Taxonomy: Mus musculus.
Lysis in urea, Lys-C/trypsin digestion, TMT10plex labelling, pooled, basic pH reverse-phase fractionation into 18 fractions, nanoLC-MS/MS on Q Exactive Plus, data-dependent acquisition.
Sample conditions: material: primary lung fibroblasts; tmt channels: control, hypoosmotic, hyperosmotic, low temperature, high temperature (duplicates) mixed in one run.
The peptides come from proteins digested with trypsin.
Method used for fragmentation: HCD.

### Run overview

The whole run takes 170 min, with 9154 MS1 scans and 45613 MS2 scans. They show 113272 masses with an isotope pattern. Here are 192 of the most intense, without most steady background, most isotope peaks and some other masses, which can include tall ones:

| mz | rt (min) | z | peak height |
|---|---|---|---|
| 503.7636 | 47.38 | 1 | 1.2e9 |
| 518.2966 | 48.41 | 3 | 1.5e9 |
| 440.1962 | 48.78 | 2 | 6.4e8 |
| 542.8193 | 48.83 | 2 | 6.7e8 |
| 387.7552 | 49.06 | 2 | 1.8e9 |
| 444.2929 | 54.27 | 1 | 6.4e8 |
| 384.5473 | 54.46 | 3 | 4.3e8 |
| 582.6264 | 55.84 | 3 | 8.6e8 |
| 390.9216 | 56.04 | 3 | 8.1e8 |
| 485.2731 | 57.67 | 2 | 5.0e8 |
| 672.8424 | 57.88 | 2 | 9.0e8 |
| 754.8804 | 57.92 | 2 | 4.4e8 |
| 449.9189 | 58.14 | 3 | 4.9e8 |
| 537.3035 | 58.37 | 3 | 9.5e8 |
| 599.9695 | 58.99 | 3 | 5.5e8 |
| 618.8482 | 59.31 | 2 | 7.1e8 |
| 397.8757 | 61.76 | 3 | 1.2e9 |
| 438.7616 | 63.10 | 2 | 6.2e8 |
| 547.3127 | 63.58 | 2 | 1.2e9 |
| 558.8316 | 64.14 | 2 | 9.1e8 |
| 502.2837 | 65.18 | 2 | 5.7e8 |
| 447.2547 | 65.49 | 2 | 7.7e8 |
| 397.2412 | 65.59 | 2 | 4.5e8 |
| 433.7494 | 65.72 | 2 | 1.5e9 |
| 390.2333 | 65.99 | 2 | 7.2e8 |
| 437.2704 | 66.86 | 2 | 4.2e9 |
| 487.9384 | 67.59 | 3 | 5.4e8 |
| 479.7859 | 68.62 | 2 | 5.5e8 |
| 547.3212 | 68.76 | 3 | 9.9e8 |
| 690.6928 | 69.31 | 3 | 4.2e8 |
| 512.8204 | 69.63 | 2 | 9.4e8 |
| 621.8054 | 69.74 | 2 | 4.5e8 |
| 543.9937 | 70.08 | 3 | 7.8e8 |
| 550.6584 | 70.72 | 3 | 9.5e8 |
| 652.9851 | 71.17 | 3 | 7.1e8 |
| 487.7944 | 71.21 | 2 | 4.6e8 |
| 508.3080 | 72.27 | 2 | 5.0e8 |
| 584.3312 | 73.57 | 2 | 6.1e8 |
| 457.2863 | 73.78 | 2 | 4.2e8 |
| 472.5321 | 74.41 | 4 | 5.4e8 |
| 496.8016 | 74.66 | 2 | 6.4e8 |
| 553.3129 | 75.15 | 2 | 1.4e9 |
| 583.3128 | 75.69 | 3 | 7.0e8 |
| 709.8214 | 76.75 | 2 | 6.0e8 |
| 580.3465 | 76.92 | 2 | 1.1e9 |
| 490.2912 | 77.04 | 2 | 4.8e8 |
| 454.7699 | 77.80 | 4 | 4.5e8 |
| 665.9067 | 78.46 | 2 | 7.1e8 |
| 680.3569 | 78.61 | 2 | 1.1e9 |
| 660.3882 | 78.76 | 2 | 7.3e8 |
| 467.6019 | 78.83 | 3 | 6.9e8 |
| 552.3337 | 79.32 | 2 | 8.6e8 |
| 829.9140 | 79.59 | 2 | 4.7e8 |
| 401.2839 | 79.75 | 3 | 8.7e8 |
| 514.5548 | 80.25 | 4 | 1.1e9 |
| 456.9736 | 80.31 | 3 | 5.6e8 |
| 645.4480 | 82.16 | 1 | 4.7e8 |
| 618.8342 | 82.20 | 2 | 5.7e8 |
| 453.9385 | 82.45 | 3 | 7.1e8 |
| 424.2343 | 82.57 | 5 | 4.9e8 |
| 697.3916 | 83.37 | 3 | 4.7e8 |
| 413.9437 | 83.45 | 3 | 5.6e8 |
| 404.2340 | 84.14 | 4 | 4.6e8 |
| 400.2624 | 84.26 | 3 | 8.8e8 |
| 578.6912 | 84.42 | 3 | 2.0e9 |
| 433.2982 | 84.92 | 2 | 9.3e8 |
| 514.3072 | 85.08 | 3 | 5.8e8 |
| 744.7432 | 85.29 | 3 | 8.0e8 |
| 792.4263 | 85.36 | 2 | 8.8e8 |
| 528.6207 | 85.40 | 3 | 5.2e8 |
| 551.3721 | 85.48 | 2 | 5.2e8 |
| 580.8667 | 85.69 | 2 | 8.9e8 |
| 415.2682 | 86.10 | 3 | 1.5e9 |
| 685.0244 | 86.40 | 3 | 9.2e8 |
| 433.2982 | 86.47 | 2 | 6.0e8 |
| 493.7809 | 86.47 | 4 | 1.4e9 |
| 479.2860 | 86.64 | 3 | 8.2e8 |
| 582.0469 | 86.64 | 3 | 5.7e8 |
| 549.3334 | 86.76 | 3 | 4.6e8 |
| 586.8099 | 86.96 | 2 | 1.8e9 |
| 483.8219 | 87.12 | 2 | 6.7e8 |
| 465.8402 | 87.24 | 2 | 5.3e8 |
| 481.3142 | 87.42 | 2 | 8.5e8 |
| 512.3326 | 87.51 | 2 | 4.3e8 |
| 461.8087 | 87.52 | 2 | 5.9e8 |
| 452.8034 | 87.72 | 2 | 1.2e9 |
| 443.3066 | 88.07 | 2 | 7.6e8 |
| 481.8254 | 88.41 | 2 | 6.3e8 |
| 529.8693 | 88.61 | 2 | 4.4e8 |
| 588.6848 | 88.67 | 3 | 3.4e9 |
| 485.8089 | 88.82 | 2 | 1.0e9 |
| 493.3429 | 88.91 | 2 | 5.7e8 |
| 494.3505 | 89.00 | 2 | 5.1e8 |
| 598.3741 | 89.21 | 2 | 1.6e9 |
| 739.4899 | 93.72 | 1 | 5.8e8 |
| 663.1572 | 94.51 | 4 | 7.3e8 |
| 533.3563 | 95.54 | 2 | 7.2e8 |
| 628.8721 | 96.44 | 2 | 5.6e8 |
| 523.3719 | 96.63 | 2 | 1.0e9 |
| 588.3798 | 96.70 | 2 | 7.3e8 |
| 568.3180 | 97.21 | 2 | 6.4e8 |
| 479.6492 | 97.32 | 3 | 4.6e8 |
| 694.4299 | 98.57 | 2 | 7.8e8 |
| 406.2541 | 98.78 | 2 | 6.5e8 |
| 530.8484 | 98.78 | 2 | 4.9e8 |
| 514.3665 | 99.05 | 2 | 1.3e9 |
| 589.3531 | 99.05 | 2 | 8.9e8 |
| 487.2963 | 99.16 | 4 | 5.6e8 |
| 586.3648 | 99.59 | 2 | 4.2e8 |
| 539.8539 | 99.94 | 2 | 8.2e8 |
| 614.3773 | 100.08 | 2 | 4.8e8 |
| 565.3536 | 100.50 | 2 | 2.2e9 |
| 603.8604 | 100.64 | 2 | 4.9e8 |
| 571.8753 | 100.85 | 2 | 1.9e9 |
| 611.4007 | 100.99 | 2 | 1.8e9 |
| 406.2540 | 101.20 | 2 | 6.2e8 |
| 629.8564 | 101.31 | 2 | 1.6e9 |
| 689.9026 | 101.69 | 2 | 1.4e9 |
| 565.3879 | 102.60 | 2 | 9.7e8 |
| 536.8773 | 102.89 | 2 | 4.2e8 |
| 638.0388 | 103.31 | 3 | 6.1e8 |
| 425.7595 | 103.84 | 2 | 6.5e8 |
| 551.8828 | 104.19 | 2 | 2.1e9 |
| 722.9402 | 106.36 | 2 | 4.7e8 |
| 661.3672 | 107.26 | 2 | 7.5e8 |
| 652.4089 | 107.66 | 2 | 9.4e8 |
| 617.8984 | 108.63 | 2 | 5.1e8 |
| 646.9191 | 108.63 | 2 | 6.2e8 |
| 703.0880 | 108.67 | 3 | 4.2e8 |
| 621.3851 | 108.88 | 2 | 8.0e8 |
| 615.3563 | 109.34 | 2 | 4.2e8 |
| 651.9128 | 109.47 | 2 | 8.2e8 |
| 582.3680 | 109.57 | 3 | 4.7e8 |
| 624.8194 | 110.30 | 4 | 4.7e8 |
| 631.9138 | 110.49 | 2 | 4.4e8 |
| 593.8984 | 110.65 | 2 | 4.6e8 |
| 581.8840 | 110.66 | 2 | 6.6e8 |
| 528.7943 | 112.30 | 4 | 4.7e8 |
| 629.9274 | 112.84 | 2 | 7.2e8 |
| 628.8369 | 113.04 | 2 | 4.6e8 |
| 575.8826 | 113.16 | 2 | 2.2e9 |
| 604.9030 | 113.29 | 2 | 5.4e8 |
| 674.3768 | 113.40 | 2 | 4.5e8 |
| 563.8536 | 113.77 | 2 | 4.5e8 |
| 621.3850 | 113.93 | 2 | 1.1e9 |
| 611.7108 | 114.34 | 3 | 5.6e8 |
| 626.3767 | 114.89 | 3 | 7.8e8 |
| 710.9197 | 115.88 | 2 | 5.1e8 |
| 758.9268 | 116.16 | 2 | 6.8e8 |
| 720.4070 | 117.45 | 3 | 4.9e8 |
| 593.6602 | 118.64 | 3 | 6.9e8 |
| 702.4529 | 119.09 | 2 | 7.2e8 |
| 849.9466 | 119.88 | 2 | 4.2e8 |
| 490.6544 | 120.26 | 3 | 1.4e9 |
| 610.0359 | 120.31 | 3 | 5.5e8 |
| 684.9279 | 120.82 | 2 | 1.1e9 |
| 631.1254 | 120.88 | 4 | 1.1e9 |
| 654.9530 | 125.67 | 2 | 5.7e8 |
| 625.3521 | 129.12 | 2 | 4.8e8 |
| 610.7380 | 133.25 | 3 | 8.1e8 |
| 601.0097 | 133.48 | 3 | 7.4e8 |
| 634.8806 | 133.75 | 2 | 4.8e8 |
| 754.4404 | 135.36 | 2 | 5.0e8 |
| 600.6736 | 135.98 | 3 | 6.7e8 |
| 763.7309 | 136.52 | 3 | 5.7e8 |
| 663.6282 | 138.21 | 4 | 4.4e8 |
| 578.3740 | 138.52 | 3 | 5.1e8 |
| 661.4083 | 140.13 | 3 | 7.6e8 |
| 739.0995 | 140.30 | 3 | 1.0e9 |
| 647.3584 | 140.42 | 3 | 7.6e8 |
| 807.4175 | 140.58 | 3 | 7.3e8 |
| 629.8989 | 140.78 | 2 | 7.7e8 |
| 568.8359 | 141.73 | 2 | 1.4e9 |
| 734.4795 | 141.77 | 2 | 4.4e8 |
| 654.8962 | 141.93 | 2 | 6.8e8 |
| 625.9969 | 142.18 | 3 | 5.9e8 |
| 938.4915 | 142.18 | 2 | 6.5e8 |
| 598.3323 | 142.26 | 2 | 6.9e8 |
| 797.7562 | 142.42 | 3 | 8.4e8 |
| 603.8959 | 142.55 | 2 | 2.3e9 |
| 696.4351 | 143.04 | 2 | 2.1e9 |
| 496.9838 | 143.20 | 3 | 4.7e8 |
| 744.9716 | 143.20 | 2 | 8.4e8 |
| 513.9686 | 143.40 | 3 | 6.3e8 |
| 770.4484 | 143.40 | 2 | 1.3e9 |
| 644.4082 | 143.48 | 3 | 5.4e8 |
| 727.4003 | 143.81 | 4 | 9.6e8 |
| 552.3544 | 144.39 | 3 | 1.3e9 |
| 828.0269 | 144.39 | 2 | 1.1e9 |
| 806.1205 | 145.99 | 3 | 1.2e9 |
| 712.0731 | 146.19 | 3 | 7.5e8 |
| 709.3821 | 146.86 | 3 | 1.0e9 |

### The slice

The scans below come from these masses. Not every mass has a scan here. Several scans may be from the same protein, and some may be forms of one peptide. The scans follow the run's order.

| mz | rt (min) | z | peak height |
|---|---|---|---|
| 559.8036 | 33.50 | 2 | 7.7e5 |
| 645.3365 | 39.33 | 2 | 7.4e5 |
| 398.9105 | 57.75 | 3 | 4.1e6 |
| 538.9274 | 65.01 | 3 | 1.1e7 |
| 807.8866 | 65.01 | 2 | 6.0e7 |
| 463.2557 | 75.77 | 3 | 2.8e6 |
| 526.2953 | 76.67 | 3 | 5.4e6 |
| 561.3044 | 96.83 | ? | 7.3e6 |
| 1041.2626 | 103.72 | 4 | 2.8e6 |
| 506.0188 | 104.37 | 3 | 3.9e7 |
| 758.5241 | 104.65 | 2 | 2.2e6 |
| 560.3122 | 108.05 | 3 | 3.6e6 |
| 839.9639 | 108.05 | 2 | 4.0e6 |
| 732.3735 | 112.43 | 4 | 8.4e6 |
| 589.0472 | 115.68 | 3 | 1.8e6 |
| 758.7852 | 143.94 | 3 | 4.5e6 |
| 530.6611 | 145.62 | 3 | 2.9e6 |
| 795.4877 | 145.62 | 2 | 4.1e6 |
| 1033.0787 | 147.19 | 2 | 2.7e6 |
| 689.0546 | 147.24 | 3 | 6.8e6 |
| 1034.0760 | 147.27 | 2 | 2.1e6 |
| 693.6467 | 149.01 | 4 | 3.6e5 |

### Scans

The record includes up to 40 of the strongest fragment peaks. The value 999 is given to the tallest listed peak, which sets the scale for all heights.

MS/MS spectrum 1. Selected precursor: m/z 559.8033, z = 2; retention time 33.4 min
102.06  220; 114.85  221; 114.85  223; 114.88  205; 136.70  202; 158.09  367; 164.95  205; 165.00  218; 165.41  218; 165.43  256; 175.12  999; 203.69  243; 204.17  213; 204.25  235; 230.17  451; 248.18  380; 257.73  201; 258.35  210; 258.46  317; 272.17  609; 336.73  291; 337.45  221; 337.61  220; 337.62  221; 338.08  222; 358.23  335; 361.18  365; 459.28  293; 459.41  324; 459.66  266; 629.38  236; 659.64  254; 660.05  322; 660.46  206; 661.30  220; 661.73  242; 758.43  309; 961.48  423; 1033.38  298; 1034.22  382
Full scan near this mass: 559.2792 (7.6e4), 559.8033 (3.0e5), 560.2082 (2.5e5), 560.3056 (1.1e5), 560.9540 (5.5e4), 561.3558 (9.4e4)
Sequence: (+229.16)-QTLGEGER 0.98
Assignments:
- 175.12: y(1)
- 230.17: whole tag
- 158.09: y(1)-NH3
- 361.18: y(3)
- 358.23: b(1)
- 758.43: b(5)
- 459.28: b(2)
- 629.38: b(4)
- 102.06: imm(E)

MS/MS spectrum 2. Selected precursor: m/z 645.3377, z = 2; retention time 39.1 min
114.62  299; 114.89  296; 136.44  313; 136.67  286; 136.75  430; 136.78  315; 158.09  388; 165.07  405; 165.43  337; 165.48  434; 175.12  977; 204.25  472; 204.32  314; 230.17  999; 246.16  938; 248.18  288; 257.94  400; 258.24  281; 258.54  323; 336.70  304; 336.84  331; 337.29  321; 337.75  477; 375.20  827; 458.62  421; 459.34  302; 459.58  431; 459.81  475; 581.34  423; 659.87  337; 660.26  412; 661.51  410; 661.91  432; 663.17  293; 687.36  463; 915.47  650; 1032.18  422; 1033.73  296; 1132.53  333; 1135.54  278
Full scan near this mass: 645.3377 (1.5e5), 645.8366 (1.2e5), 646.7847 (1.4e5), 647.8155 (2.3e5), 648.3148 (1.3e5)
Sequence: (+229.16)-AGGSGGALDEAR 0.90
Assignments:
- 230.17: whole tag
- 175.12: y(1)
- 246.16: y(2)
- 375.20: y(3)
- 915.47: b(9)
- 687.36: b(7)
- 158.09: y(1)-NH3

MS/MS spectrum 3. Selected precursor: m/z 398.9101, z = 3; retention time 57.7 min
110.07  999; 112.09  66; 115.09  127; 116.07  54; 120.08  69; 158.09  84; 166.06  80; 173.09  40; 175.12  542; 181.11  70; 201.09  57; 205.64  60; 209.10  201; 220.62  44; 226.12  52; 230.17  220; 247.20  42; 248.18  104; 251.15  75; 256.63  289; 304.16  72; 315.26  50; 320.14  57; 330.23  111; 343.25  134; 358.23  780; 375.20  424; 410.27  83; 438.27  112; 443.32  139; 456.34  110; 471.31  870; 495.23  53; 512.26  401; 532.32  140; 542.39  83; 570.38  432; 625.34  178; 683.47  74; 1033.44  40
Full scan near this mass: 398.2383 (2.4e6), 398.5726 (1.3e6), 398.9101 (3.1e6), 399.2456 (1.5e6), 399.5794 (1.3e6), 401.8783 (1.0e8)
Sequence: (+229.16)-QLVIHAER 0.99
Assignments:
- 110.07: imm(H)
- 471.31: b(2)
- 358.23: b(1)
- 175.12: y(1)
- 570.38: b(3)
- 375.20: y(3)
- 512.26: y(4)
- 256.63: y(4)++
- 230.17: whole tag
- 209.10: int HA
- 625.34: y(5)
- 443.32: a(2)
- 330.23: a(1)
- 158.09: y(1)-NH3
- 542.39: a(3)
- 251.15: int IH
- 683.47: b(4)
- 304.16: y(2)
- 181.11: int HA-CO
- 112.09: imm(R-NH3)
- 201.09: int AE
- 495.23: y(4)-NH3
- 173.09: int AE-CO

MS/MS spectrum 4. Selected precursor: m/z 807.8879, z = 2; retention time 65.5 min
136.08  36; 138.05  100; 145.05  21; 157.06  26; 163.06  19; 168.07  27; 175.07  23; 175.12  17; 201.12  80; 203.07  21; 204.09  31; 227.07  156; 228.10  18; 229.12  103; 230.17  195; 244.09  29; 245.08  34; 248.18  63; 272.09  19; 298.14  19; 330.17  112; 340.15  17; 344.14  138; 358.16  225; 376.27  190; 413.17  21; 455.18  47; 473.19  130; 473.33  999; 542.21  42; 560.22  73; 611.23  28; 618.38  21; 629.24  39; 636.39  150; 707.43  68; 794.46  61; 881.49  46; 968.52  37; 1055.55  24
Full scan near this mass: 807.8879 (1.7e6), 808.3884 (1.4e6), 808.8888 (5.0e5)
Sequence: (+42.01)-SDLDSSSSSAYPK(+229.16) 0.99
Assignments:
- 473.33: y(2)
- 358.16: b(3)
- 230.17: whole tag
- 376.27: y(1)
- 227.07: b(2)-H2O
- 636.39: y(3)
- 344.14: int DLD
- 473.19: b(4)
- 330.17: a(3)
- 229.12: int DL
- 201.12: int DL-CO
- 560.22: b(5)
- 707.43: y(4)
- 794.46: y(5)
- 455.18: b(4)-H2O
- 881.49: y(6)
- 542.21: b(5)-H2O
- 629.24: b(6)-H2O
- 968.52: y(7)
- 136.08: imm(Y)
- 245.08: b(2)
- 157.06: int SS-H2O
- 1055.55: y(8)
- 175.07: int SS
- 203.07: int DS
- 618.38: y(3)-H2O
- 340.15: b(3)-H2O

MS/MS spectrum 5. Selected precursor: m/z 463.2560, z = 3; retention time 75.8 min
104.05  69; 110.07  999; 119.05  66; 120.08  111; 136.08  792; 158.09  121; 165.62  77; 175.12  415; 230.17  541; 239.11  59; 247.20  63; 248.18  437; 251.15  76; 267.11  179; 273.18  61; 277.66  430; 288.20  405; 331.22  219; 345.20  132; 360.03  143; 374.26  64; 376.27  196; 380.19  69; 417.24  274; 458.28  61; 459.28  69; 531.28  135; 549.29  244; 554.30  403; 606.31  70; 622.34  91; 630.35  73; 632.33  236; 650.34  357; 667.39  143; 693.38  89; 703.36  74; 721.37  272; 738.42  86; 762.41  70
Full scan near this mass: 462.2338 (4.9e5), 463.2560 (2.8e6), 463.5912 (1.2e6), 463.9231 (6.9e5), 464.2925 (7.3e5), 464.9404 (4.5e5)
Sequence: (+229.16)-TMSTALHELR 0.99
Assignments:
- 110.07: imm(H)
- 230.17: whole tag
- 277.66: y(4)++
- 175.12: y(1)
- 288.20: y(2)
- 554.30: y(4)
- 650.34: b(4)
- 417.24: y(3)
- 721.37: b(5)
- 549.29: b(3)
- 632.33: b(4)-H2O
- 331.22: b(1)
- 267.11: int HE
- 667.39: y(5)
- 531.28: b(3)-H2O
- 158.09: y(1)-NH3
- 622.34: a(4)
- 693.38: a(5)
- 738.42: y(6)
- 251.15: int LH
- 703.36: b(5)-H2O
- 104.05: imm(M)
- 380.19: int LHE
- 239.11: int HE-CO

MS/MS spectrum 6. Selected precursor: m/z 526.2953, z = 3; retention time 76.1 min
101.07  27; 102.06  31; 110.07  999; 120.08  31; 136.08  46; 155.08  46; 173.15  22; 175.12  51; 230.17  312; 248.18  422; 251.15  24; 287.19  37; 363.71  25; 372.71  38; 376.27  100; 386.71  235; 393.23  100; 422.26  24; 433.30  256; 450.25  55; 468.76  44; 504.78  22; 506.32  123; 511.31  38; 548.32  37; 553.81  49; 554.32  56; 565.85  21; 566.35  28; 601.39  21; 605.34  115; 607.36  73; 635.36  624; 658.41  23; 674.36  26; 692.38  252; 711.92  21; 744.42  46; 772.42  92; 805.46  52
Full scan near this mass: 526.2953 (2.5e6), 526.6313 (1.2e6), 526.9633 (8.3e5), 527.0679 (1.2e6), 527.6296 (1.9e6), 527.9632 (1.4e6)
Sequence: (+229.16)-YLEHLSGDGK(+229.16) 0.99
Assignments:
- 110.07: imm(H)
- 635.36: b(3)
- 230.17: whole tag
- 433.30: y(2)
- 692.38: y(5)
- 386.71: b(4)++
- 506.32: b(2)
- 605.34: y(4)
- 376.27: y(1)
- 393.23: b(1)
- 772.42: b(4)
- 607.36: a(3)
- 805.46: y(6)
- 744.42: a(4)
- 136.08: imm(Y)
- 548.32: y(3)
- 102.06: imm(E)
- 674.36: y(5)-H2O
- 251.15: int HL

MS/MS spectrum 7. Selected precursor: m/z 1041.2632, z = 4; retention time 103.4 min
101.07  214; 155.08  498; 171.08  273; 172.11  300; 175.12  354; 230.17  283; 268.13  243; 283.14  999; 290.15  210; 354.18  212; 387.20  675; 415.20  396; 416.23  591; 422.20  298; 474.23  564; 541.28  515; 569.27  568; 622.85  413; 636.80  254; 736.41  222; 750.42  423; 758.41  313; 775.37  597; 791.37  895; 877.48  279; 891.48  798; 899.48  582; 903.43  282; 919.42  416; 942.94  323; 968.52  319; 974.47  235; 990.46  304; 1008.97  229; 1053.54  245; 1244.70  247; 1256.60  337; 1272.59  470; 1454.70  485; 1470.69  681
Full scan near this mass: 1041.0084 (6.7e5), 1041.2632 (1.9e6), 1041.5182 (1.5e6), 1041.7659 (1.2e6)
Sequence: no confident match

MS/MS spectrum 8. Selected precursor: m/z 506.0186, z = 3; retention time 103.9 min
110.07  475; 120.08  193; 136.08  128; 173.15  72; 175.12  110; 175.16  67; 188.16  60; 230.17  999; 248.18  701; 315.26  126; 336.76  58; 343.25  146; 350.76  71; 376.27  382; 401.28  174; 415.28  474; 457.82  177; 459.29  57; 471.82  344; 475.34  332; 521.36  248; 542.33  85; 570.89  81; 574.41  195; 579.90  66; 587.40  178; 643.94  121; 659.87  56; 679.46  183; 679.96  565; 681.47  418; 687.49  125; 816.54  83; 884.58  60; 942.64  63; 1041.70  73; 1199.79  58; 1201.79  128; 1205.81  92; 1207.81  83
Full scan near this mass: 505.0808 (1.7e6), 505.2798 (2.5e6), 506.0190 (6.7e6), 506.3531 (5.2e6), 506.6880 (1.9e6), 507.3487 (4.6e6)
Sequence: (+229.16)-IK(+229.16)ELVVK(+229.16) 0.99
Assignments:
- 230.17: whole tag
- 415.28: b(3)++
- 376.27: y(1)
- 471.82: b(4)++
- 475.34: y(2)
- 521.36: b(5)++
- 574.41: y(3)
- 587.40: y(6)++
- 343.25: b(1)
- 315.26: a(1)
- 687.49: y(4)
- 816.54: y(5)
- 570.89: b(6)++
- 1041.70: b(5)
- 350.76: b(2)++
- 942.64: b(4)

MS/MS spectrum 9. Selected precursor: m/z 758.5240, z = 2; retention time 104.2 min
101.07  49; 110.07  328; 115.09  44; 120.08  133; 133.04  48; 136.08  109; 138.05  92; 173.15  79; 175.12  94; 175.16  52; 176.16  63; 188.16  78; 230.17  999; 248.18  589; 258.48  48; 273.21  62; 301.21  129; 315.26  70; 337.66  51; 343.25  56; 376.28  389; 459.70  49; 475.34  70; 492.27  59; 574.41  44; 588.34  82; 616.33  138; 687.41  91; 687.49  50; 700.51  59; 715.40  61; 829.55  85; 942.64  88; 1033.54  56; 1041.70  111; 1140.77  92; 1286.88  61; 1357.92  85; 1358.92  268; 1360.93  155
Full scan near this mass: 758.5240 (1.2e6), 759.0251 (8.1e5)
The same neutral mass as scan 8, at another charge and at about the same time. Recurring here: scan 8's b(1), b(4), b(5), y(1), y(2), y(3) and y(4).
Sequence: (+229.16)-IK(+229.16)ELVVK(+229.16) 0.99
Assignments:
- 230.17: whole tag
- 376.28: y(1)
- 1041.70: b(5)
- 1140.77: b(6)
- 942.64: b(4)
- 829.55: b(3)
- 475.34: y(2)
- 315.26: a(1)
- 700.51: b(2)
- 343.25: b(1)
- 687.49: y(4)
- 574.41: y(3)

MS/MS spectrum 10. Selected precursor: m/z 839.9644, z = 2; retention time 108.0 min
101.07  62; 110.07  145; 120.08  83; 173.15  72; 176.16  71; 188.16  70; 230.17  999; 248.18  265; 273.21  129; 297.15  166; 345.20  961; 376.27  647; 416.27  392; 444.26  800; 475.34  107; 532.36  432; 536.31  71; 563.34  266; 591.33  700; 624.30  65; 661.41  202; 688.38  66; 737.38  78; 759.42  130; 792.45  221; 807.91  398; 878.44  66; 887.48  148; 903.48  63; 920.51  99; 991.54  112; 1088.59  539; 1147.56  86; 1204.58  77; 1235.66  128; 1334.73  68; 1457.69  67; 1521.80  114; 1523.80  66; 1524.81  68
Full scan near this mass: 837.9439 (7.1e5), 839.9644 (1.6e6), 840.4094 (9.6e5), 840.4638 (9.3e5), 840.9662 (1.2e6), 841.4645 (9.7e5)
Sequence: (+229.16)-DVFPAQMEGVK(+229.16) 0.99
Assignments:
- 230.17: whole tag
- 345.20: b(1)
- 444.26: b(2)
- 591.33: b(3)
- 376.27: y(1)
- 1088.59: y(8)
- 532.36: y(3)
- 416.27: a(2)
- 563.34: a(3)
- 792.45: y(5)
- 661.41: y(4)
- 297.15: int PAQ
- 887.48: b(6)
- 759.42: b(5)
- 1235.66: y(9)
- 991.54: y(7)
- 475.34: y(2)
- 920.51: y(6)
- 1147.56: b(8)
- 120.08: imm(F)
- 1204.58: b(9)
- 1334.73: y(10)
- 688.38: b(4)
- 903.48: y(6)-NH3
- 101.07: imm(Q)

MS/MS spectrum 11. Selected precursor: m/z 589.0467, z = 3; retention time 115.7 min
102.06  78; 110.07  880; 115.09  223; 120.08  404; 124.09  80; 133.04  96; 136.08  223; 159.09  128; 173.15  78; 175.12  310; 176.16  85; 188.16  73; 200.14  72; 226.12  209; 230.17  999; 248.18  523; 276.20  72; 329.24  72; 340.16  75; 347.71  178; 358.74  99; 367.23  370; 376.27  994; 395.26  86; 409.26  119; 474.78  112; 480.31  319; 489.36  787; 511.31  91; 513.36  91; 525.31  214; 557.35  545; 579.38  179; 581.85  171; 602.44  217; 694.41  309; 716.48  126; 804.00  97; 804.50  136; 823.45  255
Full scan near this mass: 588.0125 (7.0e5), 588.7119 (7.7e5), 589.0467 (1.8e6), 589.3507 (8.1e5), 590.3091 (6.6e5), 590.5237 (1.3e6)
Sequence: (+229.16)-K(+229.16)ETMTLILK(+229.16) via the M+1 peak 0.99
Assignments:
- 230.17: whole tag
- 376.27: y(1)
- 489.36: y(2)
- 602.44: y(3)
- 525.31: b(5)++
- 581.85: b(6)++
- 409.26: b(3)++
- 474.78: b(4)++
- 358.74: b(2)++
- 102.06: imm(E)

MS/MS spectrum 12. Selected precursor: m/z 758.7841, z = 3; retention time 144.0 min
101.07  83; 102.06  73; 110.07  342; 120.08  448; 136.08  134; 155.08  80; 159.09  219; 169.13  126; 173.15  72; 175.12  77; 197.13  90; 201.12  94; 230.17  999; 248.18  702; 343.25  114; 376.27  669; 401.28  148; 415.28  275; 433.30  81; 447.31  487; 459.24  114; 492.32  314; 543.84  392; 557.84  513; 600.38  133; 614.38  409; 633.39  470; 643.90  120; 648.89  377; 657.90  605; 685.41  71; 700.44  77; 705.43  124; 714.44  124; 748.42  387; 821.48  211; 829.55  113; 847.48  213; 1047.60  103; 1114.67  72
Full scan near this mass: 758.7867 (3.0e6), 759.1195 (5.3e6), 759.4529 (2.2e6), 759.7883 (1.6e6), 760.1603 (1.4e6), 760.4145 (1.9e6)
Sequence: (+229.16)-LK(+229.16)EPGMLSLVDWAK(+229.16) 0.99
Assignments:
- 230.17: whole tag
- 376.27: y(1)
- 657.90: b(8)++
- 557.84: b(6)++
- 447.31: y(2)
- 633.39: y(3)
- 614.38: b(7)++
- 748.42: y(4)
- 648.89: b(8)-H2O++
- 492.32: b(5)++
- 415.28: b(3)++
- 159.09: imm(W)
- 847.48: y(5)
- 821.48: b(11)++
- 714.44: b(9)++
- 705.43: b(9)-H2O++
- 343.25: b(1)
- 829.55: b(3)
- 1047.60: y(7)
- 201.12: int LS
- 155.08: int PG
- 102.06: imm(E)
- 1114.67: b(6)

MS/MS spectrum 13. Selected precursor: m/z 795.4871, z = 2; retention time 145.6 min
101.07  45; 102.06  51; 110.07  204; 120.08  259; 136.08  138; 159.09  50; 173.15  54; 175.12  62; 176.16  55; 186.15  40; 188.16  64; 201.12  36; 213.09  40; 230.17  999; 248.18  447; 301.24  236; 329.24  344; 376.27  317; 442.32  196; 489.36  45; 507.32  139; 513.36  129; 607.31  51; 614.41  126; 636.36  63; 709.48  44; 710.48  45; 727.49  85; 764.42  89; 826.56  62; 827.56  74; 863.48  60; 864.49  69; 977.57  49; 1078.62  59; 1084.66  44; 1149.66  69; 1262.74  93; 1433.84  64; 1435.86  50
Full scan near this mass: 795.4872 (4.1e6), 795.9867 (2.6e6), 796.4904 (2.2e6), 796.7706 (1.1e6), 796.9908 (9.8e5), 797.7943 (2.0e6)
Sequence: (+229.16)-VLATLVQEMK(+229.16) 0.99
Assignments:
- 230.17: whole tag
- 329.24: b(1)
- 376.27: y(1)
- 301.24: a(1)
- 442.32: b(2)
- 507.32: y(2)
- 513.36: b(3)
- 614.41: b(4)
- 764.42: y(4)
- 727.49: b(5)
- 636.36: y(3)
- 826.56: b(6)
- 863.48: y(5)
- 102.06: imm(E)
- 101.07: imm(Q)
- 709.48: b(5)-H2O

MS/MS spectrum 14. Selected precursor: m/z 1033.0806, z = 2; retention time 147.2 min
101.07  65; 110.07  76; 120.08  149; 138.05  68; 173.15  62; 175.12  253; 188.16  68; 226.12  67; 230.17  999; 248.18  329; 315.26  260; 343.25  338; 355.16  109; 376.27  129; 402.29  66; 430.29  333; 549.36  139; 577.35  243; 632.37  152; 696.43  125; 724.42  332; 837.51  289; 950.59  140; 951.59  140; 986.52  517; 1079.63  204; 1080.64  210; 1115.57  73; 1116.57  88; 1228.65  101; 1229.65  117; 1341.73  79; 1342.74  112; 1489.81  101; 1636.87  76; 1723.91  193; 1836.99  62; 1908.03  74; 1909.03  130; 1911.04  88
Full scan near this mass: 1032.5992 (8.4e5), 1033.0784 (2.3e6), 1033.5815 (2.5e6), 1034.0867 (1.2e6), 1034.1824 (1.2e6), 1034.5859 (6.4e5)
Sequence: (+229.16)-LSFFLLEPGAETGLVSR 0.99
Assignments:
- 230.17: whole tag
- 986.52: y(10)
- 343.25: b(1)
- 430.29: b(2)
- 724.42: b(4)
- 837.51: b(5)
- 315.26: a(1)
- 175.12: y(1)
- 577.35: b(3)
- 1080.64: b(7) isotope
- 1079.63: b(7)
- 632.37: y(6)
- 120.08: imm(F)
- 951.59: b(6) isotope
- 950.59: b(6)
- 549.36: a(3)
- 696.43: a(4)
- 1229.65: y(12) isotope
- 1342.74: y(13) isotope
- 355.16: int EPGA
- 1228.65: y(12)
- 1116.57: y(11) isotope
- 1341.73: y(13)
- 1115.57: y(11)
- 226.12: int PGA
- 402.29: a(2)

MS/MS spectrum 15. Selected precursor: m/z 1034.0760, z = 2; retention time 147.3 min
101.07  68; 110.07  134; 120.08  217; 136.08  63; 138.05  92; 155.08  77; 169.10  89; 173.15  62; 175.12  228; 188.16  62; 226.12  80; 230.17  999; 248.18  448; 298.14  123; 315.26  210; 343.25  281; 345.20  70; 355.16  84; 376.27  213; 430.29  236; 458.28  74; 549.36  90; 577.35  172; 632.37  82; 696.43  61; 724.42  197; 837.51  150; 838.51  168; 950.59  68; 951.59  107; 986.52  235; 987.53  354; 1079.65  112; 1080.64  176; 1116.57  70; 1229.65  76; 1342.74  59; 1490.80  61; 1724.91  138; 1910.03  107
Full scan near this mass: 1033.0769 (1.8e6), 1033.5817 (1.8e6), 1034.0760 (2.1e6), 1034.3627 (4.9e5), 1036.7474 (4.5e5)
Sequence: (+229.16)-LSFFLLEPGAETGLVSR via the M+2 peak 0.99
Assignments:
- 230.17: whole tag
- 987.53: y(10) isotope
- 343.25: b(1)
- 430.29: b(2)
- 986.52: y(10)
- 175.12: y(1)
- 120.08: imm(F)
- 315.26: a(1)
- 724.42: b(4)
- 577.35: b(3)
- 838.51: b(5) isotope
- 837.51: b(5)
- 951.59: b(6) isotope
- 549.36: a(3)
- 355.16: int EPGA
- 632.37: y(6)
- 226.12: int PGA
- 950.59: b(6)
- 696.43: a(4)

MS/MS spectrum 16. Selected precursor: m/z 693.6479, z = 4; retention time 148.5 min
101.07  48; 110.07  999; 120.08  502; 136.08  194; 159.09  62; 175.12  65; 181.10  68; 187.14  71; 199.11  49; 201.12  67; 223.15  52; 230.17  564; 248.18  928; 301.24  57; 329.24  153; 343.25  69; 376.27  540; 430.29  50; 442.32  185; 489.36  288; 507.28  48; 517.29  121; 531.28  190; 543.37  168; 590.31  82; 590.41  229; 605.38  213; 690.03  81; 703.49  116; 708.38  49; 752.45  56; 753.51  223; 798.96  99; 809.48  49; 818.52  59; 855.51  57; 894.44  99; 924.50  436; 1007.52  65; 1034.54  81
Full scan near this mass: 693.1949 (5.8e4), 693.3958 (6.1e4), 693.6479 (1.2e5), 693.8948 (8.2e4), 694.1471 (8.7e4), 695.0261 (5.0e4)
Sequence: unassigned

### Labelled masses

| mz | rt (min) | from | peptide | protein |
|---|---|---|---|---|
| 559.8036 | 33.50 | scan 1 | (+229.16)-QTLGEGER | Srgap3 |
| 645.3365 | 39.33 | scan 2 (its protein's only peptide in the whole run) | (+229.16)-AGGSGGALDEAR | Atad2b (rests on one peptide) |
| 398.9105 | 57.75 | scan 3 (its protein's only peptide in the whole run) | (+229.16)-QLVIHAER | Urb1 (rests on one peptide) |
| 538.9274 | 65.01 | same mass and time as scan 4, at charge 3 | (+42.01)-SDLDSSSSSAYPK(+229.16) | Pfkp |
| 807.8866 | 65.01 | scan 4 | (+42.01)-SDLDSSSSSAYPK(+229.16) | Pfkp |
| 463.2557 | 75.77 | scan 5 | (+229.16)-TMSTALHELR | Srgap3 |
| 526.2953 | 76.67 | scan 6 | (+229.16)-YLEHLSGDGK(+229.16) | Pfkp |
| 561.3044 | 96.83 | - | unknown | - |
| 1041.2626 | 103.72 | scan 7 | unknown | - |
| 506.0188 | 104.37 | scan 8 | (+229.16)-IK(+229.16)ELVVK(+229.16) | Pfkp |
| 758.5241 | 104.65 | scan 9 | (+229.16)-IK(+229.16)ELVVK(+229.16) | Pfkp |
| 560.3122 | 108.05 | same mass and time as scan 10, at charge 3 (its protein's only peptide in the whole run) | (+229.16)-DVFPAQMEGVK(+229.16) | Tomm40l (rests on one peptide) |
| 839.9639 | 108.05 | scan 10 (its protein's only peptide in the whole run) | (+229.16)-DVFPAQMEGVK(+229.16) | Tomm40l (rests on one peptide) |
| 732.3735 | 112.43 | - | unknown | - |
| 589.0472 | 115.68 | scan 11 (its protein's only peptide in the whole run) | (+229.16)-K(+229.16)ETMTLILK(+229.16) via the M+1 peak | Rps6ka1 (rests on one peptide) |
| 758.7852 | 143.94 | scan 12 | (+229.16)-LK(+229.16)EPGMLSLVDWAK(+229.16) | Setd1a |
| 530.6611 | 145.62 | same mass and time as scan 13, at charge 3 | (+229.16)-VLATLVQEMK(+229.16) | Setd1a |
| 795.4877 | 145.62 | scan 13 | (+229.16)-VLATLVQEMK(+229.16) | Setd1a |
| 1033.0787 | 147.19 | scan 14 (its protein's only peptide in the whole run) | (+229.16)-LSFFLLEPGAETGLVSR | Pcdhgc3 (rests on one peptide) |
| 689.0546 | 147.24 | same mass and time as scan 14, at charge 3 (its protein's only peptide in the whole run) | (+229.16)-LSFFLLEPGAETGLVSR | Pcdhgc3 (rests on one peptide) |
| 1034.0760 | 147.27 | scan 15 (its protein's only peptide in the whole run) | (+229.16)-LSFFLLEPGAETGLVSR via the M+2 peak | Pcdhgc3 (rests on one peptide) |
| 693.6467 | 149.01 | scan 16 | unknown | - |

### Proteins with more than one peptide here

- Scans 1 and 5: 2 peptides of SLIT-ROBO Rho GTPase-activating protein 3 (Srgap3, Q812A2). These scans cover residues 465-472 and 967-976 of its 1099 residues.
- Scans 4, 6, 8 and 9: 3 peptides of ATP-dependent 6-phosphofructokinase, platelet type (Pfkp, Q9WUA3). These scans cover residues 2-24 and 287-293 of its 784 residues.
- Scans 12 and 13: 2 peptides of Histone-lysine N-methyltransferase SETD1A (Setd1a, E9PYH6). These scans cover residues 809-818 and 870-883 of its 1716 residues.